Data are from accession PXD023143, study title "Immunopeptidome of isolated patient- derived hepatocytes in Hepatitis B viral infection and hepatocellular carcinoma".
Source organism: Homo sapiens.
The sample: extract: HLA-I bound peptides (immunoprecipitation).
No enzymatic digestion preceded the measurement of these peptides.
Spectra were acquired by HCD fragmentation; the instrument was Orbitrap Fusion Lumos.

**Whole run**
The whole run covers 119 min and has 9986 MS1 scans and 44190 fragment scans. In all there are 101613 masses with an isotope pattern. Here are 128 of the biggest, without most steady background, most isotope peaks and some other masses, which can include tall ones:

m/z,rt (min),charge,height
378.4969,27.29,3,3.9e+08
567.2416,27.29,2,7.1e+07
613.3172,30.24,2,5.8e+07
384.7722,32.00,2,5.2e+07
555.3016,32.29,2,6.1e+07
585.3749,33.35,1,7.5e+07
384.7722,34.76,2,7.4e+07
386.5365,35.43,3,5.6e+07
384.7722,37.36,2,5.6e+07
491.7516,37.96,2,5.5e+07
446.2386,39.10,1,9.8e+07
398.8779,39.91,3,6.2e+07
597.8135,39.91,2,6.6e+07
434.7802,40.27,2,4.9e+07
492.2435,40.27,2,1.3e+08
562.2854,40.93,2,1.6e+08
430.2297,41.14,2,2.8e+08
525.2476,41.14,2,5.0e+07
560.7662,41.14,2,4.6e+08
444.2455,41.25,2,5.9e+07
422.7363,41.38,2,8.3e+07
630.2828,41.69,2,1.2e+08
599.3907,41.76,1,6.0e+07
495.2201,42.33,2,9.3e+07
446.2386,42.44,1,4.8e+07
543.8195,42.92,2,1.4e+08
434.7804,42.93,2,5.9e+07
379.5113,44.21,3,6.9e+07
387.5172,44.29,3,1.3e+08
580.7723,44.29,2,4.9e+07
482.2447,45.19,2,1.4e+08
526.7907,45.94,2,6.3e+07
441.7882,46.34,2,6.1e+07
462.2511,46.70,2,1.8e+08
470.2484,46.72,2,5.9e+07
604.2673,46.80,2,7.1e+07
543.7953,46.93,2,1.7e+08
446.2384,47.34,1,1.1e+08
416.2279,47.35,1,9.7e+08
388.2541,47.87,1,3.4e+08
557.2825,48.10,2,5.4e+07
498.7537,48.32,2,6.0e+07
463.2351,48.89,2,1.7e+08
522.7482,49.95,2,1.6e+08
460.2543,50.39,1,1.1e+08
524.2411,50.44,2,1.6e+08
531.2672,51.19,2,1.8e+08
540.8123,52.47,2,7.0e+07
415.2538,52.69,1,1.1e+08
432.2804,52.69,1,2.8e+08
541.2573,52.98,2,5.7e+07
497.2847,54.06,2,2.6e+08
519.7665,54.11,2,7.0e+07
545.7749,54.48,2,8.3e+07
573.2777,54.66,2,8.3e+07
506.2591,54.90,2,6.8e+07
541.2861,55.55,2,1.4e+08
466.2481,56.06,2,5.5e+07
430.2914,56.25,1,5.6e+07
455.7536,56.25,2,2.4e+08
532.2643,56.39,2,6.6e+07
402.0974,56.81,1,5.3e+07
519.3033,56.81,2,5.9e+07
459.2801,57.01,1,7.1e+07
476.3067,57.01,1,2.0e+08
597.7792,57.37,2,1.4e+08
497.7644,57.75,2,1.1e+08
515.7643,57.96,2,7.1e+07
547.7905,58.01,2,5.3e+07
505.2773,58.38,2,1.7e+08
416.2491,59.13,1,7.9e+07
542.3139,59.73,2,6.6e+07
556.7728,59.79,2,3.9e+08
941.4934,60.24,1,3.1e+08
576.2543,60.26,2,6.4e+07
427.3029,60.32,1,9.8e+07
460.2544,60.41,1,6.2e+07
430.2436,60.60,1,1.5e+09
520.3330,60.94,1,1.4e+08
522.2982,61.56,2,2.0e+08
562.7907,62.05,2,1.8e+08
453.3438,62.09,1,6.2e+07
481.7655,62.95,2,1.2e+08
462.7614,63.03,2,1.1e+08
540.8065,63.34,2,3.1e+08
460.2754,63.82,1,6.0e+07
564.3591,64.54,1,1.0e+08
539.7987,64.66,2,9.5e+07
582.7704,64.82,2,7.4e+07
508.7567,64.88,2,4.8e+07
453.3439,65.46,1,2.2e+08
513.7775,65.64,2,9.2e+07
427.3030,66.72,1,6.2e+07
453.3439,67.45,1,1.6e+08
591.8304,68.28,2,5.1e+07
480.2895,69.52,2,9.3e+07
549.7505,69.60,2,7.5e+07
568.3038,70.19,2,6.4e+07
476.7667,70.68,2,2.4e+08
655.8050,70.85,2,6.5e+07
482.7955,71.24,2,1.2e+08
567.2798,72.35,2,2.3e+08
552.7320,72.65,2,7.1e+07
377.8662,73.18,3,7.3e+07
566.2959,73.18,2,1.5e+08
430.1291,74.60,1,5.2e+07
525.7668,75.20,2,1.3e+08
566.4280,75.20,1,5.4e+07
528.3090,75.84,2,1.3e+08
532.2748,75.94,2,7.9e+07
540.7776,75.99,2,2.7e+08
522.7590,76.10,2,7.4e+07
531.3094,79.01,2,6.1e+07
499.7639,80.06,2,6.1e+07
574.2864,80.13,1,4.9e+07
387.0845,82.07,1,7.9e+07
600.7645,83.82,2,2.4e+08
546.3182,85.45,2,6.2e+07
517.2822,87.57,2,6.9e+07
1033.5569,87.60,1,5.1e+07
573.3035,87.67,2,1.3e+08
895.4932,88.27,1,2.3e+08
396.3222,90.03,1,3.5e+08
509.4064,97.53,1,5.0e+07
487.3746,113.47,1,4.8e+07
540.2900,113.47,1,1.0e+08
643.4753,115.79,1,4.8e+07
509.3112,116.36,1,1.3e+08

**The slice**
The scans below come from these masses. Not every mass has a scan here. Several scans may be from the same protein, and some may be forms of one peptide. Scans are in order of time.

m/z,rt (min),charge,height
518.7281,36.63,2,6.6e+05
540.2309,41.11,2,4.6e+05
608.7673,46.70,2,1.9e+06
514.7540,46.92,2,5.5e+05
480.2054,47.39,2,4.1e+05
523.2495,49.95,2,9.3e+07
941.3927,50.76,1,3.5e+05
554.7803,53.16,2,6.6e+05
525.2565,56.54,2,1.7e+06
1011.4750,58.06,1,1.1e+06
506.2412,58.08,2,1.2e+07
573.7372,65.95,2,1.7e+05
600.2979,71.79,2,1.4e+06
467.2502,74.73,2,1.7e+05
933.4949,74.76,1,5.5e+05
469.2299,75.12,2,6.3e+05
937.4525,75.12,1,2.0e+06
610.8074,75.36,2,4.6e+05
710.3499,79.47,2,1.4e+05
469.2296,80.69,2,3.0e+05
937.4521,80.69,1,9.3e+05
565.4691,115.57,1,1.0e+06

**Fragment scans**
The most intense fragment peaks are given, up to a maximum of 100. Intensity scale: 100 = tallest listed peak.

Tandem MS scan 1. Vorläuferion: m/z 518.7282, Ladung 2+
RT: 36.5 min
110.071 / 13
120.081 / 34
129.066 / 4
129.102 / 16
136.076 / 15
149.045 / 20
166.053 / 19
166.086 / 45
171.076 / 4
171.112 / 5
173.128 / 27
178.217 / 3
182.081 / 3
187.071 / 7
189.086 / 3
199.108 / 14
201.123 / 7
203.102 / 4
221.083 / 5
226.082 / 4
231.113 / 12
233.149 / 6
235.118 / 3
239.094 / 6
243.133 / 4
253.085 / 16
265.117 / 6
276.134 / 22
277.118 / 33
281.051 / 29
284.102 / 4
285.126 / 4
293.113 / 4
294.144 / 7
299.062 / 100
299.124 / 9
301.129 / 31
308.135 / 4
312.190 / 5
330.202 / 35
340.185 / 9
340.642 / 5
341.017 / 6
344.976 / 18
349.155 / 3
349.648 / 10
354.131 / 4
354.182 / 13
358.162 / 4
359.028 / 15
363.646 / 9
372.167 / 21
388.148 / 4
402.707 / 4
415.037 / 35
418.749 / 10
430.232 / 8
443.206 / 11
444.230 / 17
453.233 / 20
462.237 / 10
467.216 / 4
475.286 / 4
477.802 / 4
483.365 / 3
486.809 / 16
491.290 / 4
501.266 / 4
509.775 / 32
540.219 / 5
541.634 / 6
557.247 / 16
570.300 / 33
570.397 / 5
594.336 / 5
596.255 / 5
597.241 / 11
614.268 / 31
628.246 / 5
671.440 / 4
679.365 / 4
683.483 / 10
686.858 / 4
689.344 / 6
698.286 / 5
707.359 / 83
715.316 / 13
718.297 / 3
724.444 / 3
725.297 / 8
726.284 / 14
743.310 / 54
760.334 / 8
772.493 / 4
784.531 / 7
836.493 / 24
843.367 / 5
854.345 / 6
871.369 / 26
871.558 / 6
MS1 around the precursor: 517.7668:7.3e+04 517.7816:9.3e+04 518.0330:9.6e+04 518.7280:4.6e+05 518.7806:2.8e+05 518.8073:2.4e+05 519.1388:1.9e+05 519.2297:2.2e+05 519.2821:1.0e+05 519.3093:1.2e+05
Ion assignments: 166.086 y1 +F, 294.144 y2 +Q, 301.129 b2 +YH, 372.167 b3 +A, 443.206 b4 +A, 557.247 b5 +N, 614.268 b6 +G, 743.310 b7 +E, 871.369 b8 +Q, 276.134 y2-H2O, 277.118 y2-NH3, 540.219 b5-NH3, 596.255 b6-H2O, 597.241 b6-NH3, 299.124 b6-NH3^2, 725.297 b7-H2O, 726.284 b7-NH3, 363.646 b7-NH3^2, 854.345 b8-NH3, 715.316 a7, 110.071 immonium H, 120.081 immonium F, 136.076 immonium Y
What it could be:
#1 YHAANGEQF	99%
From: Sodium/calcium exchanger 1 (SLC8A1, P32418)
Likely co-fragmented peptide: SIKKLITSM[Oxidation], 2+, precursor 518.81. Ions: 166.053 y1, 201.123 b2, 253.085 y2, 354.131 y3, 467.216 y4, 570.397 b5, 683.483 b6, 784.531 b7, 836.493 y7, 871.558 b8

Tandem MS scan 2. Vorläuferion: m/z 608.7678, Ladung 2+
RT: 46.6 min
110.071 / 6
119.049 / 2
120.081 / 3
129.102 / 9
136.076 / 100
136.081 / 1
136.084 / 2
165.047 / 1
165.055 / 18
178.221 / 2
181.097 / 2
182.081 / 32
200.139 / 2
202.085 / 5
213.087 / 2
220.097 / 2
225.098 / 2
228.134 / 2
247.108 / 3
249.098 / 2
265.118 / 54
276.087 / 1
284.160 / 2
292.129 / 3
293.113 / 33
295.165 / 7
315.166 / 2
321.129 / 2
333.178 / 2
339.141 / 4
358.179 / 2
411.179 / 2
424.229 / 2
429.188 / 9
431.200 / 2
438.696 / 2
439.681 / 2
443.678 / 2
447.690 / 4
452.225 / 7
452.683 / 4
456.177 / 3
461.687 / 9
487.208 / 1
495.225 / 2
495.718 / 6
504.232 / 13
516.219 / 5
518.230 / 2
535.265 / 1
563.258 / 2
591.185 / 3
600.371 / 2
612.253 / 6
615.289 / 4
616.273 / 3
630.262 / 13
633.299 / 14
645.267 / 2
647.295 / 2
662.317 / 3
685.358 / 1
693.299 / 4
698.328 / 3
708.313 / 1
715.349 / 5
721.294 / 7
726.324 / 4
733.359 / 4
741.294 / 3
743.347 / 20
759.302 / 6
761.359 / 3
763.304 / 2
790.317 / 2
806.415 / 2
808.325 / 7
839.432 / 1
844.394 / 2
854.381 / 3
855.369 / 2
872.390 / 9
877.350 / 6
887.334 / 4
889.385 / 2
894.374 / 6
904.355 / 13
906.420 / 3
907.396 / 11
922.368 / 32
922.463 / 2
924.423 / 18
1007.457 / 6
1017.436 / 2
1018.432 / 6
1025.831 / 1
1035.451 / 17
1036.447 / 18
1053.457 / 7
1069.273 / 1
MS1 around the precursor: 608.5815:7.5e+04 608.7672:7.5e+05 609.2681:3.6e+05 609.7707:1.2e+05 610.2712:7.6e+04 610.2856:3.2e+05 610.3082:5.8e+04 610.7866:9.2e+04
Ion assignments: 182.081 y1 +Y, 295.165 y2 +L, 633.299 y5 +HSN, 761.359 y6 +Q, 924.423 y7 +Y, 1053.457 y8 +E, 293.113 b2 +YE, 456.177 b3 +Y, 721.294 b5 +QH, 808.325 b6 +S, 922.368 b7 +N, 461.687 b7^2, 1035.451 b8 +L, 518.230 b8^2, 615.289 y5-H2O, 616.273 y5-NH3, 743.347 y6-H2O, 907.396 y7-NH3, 790.317 b6-H2O, 904.355 b7-H2O, 452.683 b7-H2O^2, 1017.436 b8-H2O, 1018.432 b8-NH3, 265.118 a2, 693.299 a5, 894.374 a7, 1007.457 a8, 200.139 internal NL-CO, 225.098 internal HS, 228.134 internal NL, 292.129 internal YQ, 315.166 internal SNL, 321.129 internal HSN-H2O, 339.141 internal HSN, 429.188 internal YQH, 452.225 internal HSNL, 516.219 internal YQHS, 110.071 immonium H, 136.076 immonium Y, 1036.447 b8+i
What it could be:
#1 YEYQHSNLY	99%
From: Multivesicular body subunit 12B (MVB12B, Q9H7P6)

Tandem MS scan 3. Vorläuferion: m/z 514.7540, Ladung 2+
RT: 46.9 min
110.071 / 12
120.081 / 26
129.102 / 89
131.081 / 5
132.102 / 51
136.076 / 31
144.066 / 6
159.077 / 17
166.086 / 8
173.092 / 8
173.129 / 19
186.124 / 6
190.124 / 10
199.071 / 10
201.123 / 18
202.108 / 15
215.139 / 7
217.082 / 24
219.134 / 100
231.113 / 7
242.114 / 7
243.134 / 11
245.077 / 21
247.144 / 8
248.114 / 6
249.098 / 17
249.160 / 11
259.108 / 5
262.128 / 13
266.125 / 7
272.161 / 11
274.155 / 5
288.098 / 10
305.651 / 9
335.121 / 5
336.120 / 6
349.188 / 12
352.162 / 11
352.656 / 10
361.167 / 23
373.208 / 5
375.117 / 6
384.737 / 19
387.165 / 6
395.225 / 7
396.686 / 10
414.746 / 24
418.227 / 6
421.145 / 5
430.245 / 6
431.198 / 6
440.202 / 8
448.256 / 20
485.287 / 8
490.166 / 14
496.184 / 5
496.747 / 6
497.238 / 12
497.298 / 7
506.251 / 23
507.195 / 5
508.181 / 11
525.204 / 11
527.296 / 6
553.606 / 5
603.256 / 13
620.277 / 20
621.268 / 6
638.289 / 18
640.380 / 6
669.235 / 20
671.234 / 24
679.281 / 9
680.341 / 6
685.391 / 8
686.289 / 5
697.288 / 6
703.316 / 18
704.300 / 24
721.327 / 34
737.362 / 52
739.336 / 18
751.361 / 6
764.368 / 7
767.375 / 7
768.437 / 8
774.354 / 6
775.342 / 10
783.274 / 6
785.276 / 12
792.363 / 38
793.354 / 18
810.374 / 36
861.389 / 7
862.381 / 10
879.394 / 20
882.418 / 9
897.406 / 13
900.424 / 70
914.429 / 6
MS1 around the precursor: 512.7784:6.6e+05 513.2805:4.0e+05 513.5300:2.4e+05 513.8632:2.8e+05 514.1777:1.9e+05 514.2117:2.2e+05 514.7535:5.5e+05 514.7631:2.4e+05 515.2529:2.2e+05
Ion assignments: 132.102 y1 +L, 219.134 y2 +S, 266.125 b2 +QH, 525.204 b5 +DGS, 638.289 b6 +I, 739.336 b7 +T, 810.374 b8 +A, 897.406 b9 +S, 201.123 y2-H2O, 272.161 y3-H2O, 373.208 y4-H2O, 248.114 b2-H2O, 249.098 b2-NH3, 421.145 b4-NH3, 507.195 b5-H2O, 508.181 b5-NH3, 620.277 b6-H2O, 621.268 b6-NH3, 721.327 b7-H2O, 361.167 b7-H2O^2, 792.363 b8-H2O, 793.354 b8-NH3, 396.686 b8-H2O^2, 879.394 b9-H2O, 440.202 b9-H2O^2, 110.071 immonium H
What it could be:
#1 QHDGSITASL	99%
From: cAMP-responsive element modulator (CREM, Q03060)

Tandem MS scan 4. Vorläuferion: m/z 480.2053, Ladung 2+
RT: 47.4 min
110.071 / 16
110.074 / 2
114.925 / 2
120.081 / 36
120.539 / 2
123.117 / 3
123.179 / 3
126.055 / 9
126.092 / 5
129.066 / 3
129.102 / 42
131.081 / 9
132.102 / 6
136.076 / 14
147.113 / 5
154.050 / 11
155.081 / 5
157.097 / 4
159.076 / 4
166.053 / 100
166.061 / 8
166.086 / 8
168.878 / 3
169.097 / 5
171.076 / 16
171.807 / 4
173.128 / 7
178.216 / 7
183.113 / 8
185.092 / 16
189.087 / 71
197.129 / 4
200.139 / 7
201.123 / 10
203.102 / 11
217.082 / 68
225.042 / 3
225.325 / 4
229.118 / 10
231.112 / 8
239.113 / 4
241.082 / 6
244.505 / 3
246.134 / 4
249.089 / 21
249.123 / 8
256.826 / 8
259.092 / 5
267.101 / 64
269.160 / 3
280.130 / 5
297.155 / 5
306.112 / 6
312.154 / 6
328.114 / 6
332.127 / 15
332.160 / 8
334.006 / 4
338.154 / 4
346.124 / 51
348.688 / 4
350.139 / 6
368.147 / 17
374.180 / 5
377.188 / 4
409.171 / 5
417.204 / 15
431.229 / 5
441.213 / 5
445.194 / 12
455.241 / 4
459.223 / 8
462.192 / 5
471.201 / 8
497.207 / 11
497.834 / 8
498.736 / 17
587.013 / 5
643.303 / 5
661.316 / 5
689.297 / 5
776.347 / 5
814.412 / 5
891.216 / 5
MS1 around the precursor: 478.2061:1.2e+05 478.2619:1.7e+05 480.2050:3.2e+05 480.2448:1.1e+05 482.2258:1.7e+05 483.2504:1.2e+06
Ion assignments: 166.053 y1 +M[Oxidation], 267.101 y2 +T, 368.147 y3 +T, 217.082 b2 +SE, 346.124 b3 +E, 445.194 b4 +V, 203.102 y2-CH4SO, 249.089 y2-H2O, 350.139 y3-H2O, 497.207 y4-H2O, 328.114 b3-H2O, 776.347 b7-H2O, 189.087 a2, 471.201 precursor-H2O^2, 201.123 internal EV-CO, 229.118 internal EV, 231.112 internal FT-H2O, 241.082 internal EE-H2O, 249.123 internal FT, 259.092 internal EE, 120.081 immonium F
What it could be:
#1 SEEVFTTM[Oxidation]	99%
From: Ubiquitin-protein ligase E3C (UBE3C, Q15386)

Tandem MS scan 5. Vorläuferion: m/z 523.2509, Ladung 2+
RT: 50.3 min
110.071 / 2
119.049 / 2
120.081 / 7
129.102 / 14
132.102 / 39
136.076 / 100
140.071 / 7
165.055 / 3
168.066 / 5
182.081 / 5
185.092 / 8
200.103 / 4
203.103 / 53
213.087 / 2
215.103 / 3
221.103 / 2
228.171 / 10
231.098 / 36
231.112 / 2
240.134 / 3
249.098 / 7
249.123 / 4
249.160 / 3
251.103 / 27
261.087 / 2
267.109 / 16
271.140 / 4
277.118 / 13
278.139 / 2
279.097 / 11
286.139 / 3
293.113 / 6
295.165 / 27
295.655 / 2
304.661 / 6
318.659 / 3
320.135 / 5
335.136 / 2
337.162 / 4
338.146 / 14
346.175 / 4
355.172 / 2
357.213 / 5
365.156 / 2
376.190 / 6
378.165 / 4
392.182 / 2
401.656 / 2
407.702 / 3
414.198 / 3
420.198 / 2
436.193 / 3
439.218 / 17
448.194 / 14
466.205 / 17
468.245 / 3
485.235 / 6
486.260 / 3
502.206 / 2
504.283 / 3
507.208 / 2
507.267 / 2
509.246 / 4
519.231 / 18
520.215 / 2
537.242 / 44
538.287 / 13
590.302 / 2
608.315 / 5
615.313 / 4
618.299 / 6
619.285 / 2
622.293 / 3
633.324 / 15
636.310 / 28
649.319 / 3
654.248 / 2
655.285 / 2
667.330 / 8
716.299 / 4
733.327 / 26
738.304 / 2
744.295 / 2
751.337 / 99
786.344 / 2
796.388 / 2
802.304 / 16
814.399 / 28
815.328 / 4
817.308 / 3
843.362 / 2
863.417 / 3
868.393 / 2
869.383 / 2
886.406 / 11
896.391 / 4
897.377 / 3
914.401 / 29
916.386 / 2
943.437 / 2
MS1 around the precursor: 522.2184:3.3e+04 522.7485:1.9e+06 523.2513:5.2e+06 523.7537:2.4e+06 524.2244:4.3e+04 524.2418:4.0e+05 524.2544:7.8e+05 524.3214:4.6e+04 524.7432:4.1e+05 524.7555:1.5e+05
Ion assignments: 132.102 y1 +I, 295.165 y2 +Y, 267.109 b2 +EH, 338.146 b3 +A, 466.205 b4 +Q, 537.242 b5 +A, 636.310 b6 +V, 318.659 b6^2, 751.337 b7 +D, 914.401 b8 +Y, 392.182 y3-H2O, 249.098 b2-H2O, 320.135 b3-H2O, 448.194 b4-H2O, 519.231 b5-H2O, 520.215 b5-NH3, 618.299 b6-H2O, 619.285 b6-NH3, 733.327 b7-H2O, 896.391 b8-H2O, 897.377 b8-NH3, 509.246 a5, 608.315 a6, 886.406 a8, 200.103 internal AQ, 215.103 internal VD, 251.103 internal DY-CO, 271.140 internal AQA, 279.097 internal DY, 286.139 internal AVD, 337.162 internal HAQ, 378.165 internal VDY, 414.198 internal QAVD, 110.071 immonium H, 136.076 immonium Y
What it could be:
#1 EHAQAVDYI	99%
From: NADPH--cytochrome P450 reductase (POR, P16435)

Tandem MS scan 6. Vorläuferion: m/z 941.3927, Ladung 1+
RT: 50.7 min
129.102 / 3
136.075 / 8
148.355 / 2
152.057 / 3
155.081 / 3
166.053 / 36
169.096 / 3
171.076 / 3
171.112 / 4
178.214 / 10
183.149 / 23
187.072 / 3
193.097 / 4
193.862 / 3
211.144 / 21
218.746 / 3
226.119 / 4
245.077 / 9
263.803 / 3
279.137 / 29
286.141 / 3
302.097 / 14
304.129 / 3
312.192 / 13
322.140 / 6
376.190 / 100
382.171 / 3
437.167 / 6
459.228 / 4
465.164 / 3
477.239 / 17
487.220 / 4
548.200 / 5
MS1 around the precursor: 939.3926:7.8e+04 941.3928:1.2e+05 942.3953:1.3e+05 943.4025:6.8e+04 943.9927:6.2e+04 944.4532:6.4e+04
Ion assignments: 166.053 y1 +M[Oxidation], 279.137 y2 +L, 376.190 y3 +P, 477.239 y4 +T, 245.077 b2 +DE, 302.097 b3 +G, 465.164 b4 +Y, 312.192 y3-CH4SO, 459.228 y4-H2O, 548.200 b5-H2O, 437.167 a4, 183.149 internal PL-CO, 187.072 internal EG, 211.144 internal PL, 304.129 internal GYT-H2O, 322.140 internal GYT, 136.075 immonium Y
What it could be:
#1 DEGYTPLM[Oxidation]	99%
From: Ankyrin repeat domain-containing protein 17 (ANKRD17, O75179) (or a close relative)

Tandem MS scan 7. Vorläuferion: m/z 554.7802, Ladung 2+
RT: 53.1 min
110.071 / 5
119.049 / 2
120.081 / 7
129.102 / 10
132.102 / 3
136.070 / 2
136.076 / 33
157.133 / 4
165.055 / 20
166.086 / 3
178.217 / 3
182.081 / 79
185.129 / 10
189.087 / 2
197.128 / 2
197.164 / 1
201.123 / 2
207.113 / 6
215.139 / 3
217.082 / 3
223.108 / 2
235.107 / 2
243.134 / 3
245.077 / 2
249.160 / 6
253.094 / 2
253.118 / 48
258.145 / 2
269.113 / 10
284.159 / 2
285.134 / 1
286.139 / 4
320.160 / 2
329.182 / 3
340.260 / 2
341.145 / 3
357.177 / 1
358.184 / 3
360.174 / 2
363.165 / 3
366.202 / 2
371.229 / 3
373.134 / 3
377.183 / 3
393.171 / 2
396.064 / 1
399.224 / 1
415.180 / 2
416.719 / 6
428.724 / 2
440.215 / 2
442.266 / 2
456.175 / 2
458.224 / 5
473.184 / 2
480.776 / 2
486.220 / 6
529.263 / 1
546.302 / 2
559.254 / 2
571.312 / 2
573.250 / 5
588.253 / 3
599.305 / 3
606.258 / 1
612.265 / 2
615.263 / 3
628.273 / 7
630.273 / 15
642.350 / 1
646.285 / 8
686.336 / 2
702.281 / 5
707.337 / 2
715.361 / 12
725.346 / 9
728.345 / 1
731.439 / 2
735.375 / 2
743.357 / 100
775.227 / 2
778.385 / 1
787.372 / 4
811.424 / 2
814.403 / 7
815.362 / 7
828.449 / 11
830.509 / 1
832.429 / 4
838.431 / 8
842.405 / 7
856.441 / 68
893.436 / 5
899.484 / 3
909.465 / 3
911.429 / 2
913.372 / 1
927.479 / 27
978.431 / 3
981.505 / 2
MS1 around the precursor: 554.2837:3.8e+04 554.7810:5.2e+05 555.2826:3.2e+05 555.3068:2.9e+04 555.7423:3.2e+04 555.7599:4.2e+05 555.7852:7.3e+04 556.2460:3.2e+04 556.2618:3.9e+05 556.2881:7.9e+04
Ion assignments: 182.081 y1 +Y, 253.118 y2 +A, 366.202 y3 +I, 258.145 b2 +KE, 329.182 b3 +A, 458.224 b4 +E, 573.250 b5 +D, 630.273 b6 +G, 743.357 b7 +I, 856.441 b8 +I, 428.724 b8^2, 927.479 b9 +A, 235.107 y2-H2O, 440.215 b4-H2O, 612.265 b6-H2O, 725.346 b7-H2O, 838.431 b8-H2O, 909.465 b9-H2O, 715.361 a7, 828.449 a8, 899.484 a9, 157.133 internal IA-CO, 185.129 internal IA, 217.082 internal ED-CO, 245.077 internal ED, 286.139 internal DGI, 373.134 internal AEDG, 399.224 internal DGII, 415.180 internal EDGI, 136.076 immonium Y
What it could be:
#1 KEAEDGIIAY	99%
From: Cold shock domain-containing protein E1 (CSDE1, O75534)

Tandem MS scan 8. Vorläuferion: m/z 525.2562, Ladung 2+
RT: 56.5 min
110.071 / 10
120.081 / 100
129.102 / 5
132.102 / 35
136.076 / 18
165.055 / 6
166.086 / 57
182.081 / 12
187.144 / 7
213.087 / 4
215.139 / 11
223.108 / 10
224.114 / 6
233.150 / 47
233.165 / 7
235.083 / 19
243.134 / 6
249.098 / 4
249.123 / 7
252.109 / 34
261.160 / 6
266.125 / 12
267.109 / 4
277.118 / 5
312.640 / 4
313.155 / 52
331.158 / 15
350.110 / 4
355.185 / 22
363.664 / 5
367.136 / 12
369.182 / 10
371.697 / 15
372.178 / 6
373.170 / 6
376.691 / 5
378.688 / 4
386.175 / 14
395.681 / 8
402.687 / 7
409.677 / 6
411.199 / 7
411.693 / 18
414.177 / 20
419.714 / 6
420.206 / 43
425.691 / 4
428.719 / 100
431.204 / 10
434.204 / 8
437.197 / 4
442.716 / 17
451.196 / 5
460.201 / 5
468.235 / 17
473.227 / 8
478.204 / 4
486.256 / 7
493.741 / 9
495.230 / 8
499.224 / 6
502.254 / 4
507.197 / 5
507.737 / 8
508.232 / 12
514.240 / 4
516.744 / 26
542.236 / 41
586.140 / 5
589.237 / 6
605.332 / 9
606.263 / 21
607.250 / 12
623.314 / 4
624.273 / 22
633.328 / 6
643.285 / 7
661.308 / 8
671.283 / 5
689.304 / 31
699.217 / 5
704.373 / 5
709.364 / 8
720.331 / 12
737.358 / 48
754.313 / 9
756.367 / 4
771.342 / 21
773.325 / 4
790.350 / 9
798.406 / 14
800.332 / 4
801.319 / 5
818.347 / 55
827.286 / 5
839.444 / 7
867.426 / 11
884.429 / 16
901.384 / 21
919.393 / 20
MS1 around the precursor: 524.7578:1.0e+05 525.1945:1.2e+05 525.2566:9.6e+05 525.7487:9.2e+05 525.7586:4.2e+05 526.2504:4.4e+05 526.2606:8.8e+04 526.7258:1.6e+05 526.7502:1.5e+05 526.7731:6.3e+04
Ion assignments: 166.086 y1 +F, 313.155 y2 +F, 798.406 y6, 468.235 y7^2 +H, 252.109 b2 +NH, 367.136 b3 +D, 495.230 b4 +K, 624.273 b5 +E, 312.640 b5^2, 737.358 b6 +I, 369.182 b6^2, 884.429 b7 +F, 442.716 b7^2, 235.083 b2-NH3, 350.110 b3-NH3, 478.204 b4-NH3, 606.263 b5-H2O, 607.250 b5-NH3, 720.331 b6-NH3, 434.204 b7-NH3^2, 224.114 a2, 709.364 a6, 516.744 precursor-NH3^2, 373.170 internal DKE, 486.256 internal DKEI, 110.071 immonium H, 120.081 immonium F
What it could be:
#1 NHDKEIFF	99%
From: Cold shock domain-containing protein E1 (CSDE1, O75534)

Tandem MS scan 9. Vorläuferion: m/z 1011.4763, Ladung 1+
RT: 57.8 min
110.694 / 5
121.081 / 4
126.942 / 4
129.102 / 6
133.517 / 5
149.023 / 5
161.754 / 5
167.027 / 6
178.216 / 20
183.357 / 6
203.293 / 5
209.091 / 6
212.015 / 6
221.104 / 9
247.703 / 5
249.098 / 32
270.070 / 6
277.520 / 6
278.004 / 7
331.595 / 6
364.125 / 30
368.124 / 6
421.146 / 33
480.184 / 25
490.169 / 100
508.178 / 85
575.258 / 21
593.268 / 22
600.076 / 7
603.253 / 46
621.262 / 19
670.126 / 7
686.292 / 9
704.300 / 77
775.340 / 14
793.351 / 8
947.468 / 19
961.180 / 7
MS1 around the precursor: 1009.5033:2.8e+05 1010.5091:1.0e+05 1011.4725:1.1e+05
Relative to scan 3, this peptide measures about 17.02 Da lighter. Shifted by that mass: scan 3's b2 to 249.098, b5 to 508.178, b6 to 621.262, b8 to 793.351.
Ion assignments: 249.098 b2 +[Gln->pyro-Glu]-QH, 364.125 b3 +D, 421.146 b4 +G, 508.178 b5 +S, 621.262 b6 +I, 793.351 b8 +TA, 490.169 b5-H2O, 603.253 b6-H2O, 704.300 b7-H2O, 775.340 b8-H2O, 221.104 a2, 480.184 a5, 593.268 a6
What it could be:
#1 [Gln->pyro-Glu]-QHDGSITASL	99%
From: cAMP-responsive element modulator (CREM, Q03060)

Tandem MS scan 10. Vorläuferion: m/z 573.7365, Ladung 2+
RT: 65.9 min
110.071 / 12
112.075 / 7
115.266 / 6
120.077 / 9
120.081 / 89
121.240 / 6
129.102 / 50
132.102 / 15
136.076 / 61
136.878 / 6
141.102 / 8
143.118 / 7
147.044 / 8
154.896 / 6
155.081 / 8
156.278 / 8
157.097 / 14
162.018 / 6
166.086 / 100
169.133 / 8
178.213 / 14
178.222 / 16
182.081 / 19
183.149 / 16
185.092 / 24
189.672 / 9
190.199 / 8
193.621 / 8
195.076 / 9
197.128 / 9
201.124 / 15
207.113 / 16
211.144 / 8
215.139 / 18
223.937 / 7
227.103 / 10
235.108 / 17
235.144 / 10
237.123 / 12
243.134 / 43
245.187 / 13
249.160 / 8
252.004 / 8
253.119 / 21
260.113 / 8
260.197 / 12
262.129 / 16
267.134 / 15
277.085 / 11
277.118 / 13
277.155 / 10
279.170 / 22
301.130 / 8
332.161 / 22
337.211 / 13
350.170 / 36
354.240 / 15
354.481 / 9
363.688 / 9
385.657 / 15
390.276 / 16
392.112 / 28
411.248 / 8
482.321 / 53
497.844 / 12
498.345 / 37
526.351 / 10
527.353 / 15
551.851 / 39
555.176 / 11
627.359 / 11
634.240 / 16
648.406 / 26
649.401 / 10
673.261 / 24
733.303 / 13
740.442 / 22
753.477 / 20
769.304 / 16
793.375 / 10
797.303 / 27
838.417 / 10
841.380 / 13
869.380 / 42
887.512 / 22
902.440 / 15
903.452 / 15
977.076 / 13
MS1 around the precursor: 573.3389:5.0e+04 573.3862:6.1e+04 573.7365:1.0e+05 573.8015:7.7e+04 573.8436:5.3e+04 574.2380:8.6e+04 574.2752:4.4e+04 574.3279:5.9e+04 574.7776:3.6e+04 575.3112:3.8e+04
Ion assignments: 166.086 y1 +F, 253.119 y2 +S, 350.170 y3 +P, 243.134 b2 +LE, 634.240 b5 +M[Oxidation]ED, 797.303 b6 +Y, 235.108 y2-H2O, 332.161 y3-H2O, 733.303 b6-CH4SO, 215.139 a2, 769.304 a6, 392.112 internal M[Oxidation]ED, 555.176 internal M[Oxidation]EDY, 120.081 immonium F, 136.076 immonium Y
What it could be:
#1 LEM[Oxidation]EDYPSF	99%
From: Protein AATF (AATF, Q9NY61)

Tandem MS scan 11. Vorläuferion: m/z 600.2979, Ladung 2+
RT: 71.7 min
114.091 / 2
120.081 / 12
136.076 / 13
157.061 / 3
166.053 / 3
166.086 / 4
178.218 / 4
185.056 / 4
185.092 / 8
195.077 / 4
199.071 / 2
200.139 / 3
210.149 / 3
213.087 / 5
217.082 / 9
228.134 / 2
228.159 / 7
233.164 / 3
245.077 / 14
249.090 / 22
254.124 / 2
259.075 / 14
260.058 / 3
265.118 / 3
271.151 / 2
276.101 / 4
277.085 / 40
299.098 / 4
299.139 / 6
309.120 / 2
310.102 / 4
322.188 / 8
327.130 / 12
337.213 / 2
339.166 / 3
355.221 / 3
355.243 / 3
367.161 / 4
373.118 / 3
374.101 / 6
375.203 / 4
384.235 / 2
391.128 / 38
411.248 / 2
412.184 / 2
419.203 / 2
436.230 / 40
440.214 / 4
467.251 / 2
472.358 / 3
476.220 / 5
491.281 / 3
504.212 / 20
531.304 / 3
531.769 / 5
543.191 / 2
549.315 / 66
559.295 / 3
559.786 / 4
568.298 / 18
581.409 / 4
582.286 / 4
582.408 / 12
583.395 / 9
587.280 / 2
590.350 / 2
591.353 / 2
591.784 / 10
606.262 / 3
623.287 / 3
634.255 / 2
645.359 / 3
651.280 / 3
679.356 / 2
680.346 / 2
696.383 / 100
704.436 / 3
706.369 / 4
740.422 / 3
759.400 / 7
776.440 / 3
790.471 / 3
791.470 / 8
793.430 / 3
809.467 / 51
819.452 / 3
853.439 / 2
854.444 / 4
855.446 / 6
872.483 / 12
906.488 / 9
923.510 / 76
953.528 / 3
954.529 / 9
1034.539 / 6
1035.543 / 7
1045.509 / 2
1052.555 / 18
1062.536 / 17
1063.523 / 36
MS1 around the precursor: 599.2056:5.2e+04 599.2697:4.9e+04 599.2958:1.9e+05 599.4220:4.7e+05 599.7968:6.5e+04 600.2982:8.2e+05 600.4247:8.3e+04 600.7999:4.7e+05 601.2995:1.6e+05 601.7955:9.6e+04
Ion assignments: 166.086 y1 +F, 322.188 y2 +R, 436.230 y3 +N, 549.315 y4 +I, 696.383 y5 +F, 809.467 y6 +L, 923.510 y7 +N, 1052.555 y8 +E, 277.085 b2 +M[Oxidation]E, 391.128 b3 +N, 504.212 b4 +L, 651.280 b5 +F, 419.203 y3-NH3, 531.304 y4-H2O, 679.356 y5-NH3, 906.488 y7-NH3, 1034.539 y8-H2O, 213.087 b2-CH4SO, 259.075 b2-H2O, 327.130 b3-CH4SO, 373.118 b3-H2O, 374.101 b3-NH3, 440.214 b4-CH4SO, 587.280 b5-CH4SO, 634.255 b5-NH3, 249.090 a2, 476.220 a4, 623.287 a5, 568.298 precursor-CH4SO^2, 591.784 precursor-NH3^2, 200.139 internal NL-CO, 228.134 internal NL, 271.151 internal NR, 375.203 internal NLF, 384.235 internal INR, 120.081 immonium F, 1035.543 y8-H2O+i
What it could be:
#1 M[Oxidation]ENLFINRF	99%
From: Polyunsaturated fatty acid 5-lipoxygenase (ALOX5, P09917)

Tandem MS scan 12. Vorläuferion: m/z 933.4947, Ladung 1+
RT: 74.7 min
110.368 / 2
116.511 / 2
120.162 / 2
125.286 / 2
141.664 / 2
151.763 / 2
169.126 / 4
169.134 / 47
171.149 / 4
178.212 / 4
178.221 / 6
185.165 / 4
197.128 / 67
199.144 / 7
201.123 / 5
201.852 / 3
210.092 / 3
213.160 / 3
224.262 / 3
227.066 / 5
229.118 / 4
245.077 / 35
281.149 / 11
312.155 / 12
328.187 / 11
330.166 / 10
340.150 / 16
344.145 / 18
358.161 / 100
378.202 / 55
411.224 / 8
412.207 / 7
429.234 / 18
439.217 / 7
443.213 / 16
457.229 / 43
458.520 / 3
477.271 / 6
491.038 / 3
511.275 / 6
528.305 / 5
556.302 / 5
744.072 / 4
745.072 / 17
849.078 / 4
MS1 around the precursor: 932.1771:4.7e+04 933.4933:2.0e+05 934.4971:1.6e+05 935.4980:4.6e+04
Ion assignments: 281.149 y2 +VY, 378.202 y3 +P, 477.271 y4 +V, 245.077 b2 +ED, 358.161 b3 +I, 457.229 b4 +V, 556.302 b5 +V, 439.217 b4-H2O, 330.166 a3, 429.234 a4, 528.305 a5, 169.134 internal VP-CO, 171.149 internal VV-CO, 185.165 internal IV-CO, 197.128 internal VP, 199.144 internal VV, 201.123 internal DI-CO, 213.160 internal IV, 229.118 internal DI, 328.187 internal DIV
What it could be:
#1 EDIVVPVY	99%
From: Ubiquitin carboxyl-terminal hydrolase 11 (USP11, P51784)

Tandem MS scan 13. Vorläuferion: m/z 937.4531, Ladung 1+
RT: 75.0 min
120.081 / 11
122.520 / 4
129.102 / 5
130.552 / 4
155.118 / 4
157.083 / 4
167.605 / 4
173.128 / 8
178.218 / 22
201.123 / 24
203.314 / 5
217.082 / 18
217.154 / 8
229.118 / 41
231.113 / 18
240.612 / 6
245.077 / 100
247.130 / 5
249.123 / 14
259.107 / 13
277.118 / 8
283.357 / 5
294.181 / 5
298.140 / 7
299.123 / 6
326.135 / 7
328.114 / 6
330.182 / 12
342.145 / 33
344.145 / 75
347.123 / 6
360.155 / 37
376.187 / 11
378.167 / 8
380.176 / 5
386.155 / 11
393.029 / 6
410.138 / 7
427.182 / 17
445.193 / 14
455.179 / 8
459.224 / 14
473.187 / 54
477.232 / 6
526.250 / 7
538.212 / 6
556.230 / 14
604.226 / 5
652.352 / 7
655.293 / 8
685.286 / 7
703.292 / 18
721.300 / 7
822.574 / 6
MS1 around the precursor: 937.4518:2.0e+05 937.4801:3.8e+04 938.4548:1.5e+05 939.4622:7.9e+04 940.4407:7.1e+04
Ion assignments: 217.154 y2 +VV, 245.077 b2 +DE, 344.145 b3 +V, 473.187 b4 +E, 721.300 b6 +FT, 455.179 b4-H2O, 703.292 b6-H2O, 217.082 a2, 445.193 a4, 360.155 internal EFT-H2O, 376.187 internal VEF, 378.167 internal EFT, 477.232 internal VEFT, 120.081 immonium F
What it could be:
#1 DEVEFTVV	98%
From: Cold shock domain-containing protein E1 (CSDE1, O75534)

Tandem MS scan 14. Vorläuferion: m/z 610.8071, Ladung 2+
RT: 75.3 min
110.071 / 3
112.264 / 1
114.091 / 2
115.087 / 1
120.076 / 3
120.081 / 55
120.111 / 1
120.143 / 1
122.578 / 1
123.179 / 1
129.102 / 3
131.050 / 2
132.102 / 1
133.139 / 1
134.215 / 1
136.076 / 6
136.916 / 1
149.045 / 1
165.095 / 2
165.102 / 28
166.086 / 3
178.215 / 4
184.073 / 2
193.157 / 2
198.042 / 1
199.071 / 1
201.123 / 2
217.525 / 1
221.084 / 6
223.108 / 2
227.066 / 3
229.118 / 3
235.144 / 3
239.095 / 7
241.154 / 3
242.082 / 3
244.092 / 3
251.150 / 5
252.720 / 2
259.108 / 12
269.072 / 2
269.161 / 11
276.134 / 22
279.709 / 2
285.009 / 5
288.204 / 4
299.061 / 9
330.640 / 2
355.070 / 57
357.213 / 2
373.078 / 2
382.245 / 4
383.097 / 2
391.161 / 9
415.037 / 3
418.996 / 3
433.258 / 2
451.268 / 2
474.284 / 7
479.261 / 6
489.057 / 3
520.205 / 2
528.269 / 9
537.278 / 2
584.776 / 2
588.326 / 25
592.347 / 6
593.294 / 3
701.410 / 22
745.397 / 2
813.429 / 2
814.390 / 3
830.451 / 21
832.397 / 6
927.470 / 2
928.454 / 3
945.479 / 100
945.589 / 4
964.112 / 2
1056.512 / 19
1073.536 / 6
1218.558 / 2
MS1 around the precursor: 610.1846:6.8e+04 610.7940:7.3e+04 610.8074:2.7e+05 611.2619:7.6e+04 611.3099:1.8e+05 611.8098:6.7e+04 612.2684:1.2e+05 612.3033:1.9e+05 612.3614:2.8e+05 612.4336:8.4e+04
Ion assignments: 132.102 y1 +L, 288.204 y2 +R, 474.284 y3 +W, 588.326 y4 +N, 701.410 y5 +I, 830.451 y6 +E, 945.479 y7 +D, 1073.536 y8 +Q, 537.278 y8^2, 276.134 b2 +FQ, 391.161 b3 +D, 520.205 b4 +E, 114.091 y1-H2O, 813.429 y6-NH3, 927.470 y7-H2O, 928.454 y7-NH3, 1056.512 y8-NH3, 528.269 y8-H2O^2, 259.108 b2-NH3, 244.092 internal QD, 120.081 immonium F
What it could be:
#1 FQDEINWRL	99%
From: Ubiquitin carboxyl-terminal hydrolase 11 (USP11, P51784)

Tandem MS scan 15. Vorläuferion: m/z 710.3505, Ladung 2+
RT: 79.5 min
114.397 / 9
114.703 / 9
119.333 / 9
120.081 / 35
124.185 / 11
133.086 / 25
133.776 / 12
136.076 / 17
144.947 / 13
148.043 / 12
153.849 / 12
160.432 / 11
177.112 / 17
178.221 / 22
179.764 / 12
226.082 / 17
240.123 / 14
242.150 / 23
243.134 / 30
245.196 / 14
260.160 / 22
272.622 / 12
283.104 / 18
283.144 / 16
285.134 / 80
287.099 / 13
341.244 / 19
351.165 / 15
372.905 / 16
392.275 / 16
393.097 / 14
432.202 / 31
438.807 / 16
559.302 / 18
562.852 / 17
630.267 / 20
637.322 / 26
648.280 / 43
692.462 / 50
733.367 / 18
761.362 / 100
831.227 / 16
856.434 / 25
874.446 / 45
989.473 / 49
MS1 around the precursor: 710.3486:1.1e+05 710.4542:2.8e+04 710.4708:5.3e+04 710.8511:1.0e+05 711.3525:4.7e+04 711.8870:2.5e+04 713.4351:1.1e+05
Ion assignments: 260.160 y2 +QL, 285.134 b2 +FH, 432.202 b3 +F, 648.280 b5 +SE, 761.362 b6 +I, 874.446 b7 +L, 989.473 b8 +D, 242.150 y2-H2O, 243.134 y2-NH3, 630.267 b5-H2O, 856.434 b7-H2O, 733.367 a6, 287.099 internal DGN, 120.081 immonium F
What it could be:
#1 FHFSEILDGNQL	99%
From: Cold shock domain-containing protein E1 (CSDE1, O75534)

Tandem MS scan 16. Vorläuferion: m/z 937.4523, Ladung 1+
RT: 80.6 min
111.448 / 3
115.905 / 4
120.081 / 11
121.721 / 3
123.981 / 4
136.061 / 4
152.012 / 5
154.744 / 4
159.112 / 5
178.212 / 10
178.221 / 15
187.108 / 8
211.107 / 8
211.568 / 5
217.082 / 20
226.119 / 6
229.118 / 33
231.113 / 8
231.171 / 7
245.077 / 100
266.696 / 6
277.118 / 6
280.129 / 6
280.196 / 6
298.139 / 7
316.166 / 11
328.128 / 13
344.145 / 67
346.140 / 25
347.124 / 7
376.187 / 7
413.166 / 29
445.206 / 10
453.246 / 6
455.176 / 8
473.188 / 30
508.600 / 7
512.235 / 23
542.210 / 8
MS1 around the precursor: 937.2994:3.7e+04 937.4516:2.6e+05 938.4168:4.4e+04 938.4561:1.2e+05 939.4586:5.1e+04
Ion assignments: 231.171 y2 +VI, 245.077 b2 +DE, 344.145 b3 +V, 473.188 b4 +E, 455.176 b4-H2O, 217.082 a2, 159.112 internal SV-CO, 187.108 internal SV, 211.107 internal EV-H2O, 229.118 internal EV, 277.118 internal EF, 376.187 internal VEF, 120.081 immonium F
What it could be:
#1 DEVEFSVI	95%
From: Cold shock domain-containing protein E1 (CSDE1, O75534)

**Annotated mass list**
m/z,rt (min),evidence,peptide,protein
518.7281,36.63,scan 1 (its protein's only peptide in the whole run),YHAANGEQF,SLC8A1 (rests on one peptide)
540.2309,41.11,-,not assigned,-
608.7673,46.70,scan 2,YEYQHSNLY,MVB12B
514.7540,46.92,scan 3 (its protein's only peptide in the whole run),QHDGSITASL,CREM (rests on one peptide)
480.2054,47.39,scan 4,SEEVFTTM[Oxidation],UBE3C
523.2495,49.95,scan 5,EHAQAVDYI,POR
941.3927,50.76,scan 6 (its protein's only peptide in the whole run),DEGYTPLM[Oxidation],ANKRD17 (or a close relative) (rests on one peptide)
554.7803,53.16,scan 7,KEAEDGIIAY,CSDE1
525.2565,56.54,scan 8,NHDKEIFF,CSDE1
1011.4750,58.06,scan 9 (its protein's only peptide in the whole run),[Gln->pyro-Glu]-QHDGSITASL,CREM (rests on one peptide)
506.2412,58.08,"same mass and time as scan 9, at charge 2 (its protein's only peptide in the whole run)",[Gln->pyro-Glu]-QHDGSITASL,CREM (rests on one peptide)
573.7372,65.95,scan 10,LEM[Oxidation]EDYPSF,AATF
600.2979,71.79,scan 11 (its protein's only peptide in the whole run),M[Oxidation]ENLFINRF,ALOX5 (rests on one peptide)
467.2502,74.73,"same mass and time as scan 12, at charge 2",EDIVVPVY,USP11
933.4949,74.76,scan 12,EDIVVPVY,USP11
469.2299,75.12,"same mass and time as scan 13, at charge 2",DEVEFTVV,CSDE1
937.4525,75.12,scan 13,DEVEFTVV,CSDE1
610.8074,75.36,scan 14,FQDEINWRL,USP11
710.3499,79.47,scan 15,FHFSEILDGNQL,CSDE1
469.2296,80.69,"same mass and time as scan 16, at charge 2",DEVEFSVI,CSDE1
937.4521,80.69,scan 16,DEVEFSVI,CSDE1
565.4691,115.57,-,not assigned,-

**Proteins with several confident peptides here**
- Scans 7, 8, 13, 15 and 16: 5 peptides of Cold shock domain-containing protein E1 (CSDE1, O75534). These scans cover residues 374-385, 389-396, 452-461, 537-544 and 715-722 of its 798 residues.
- Scans 12 and 14: 2 peptides of Ubiquitin carboxyl-terminal hydrolase 11 (USP11, P51784). These scans cover residues 137-145 and 586-593 of its 963 residues.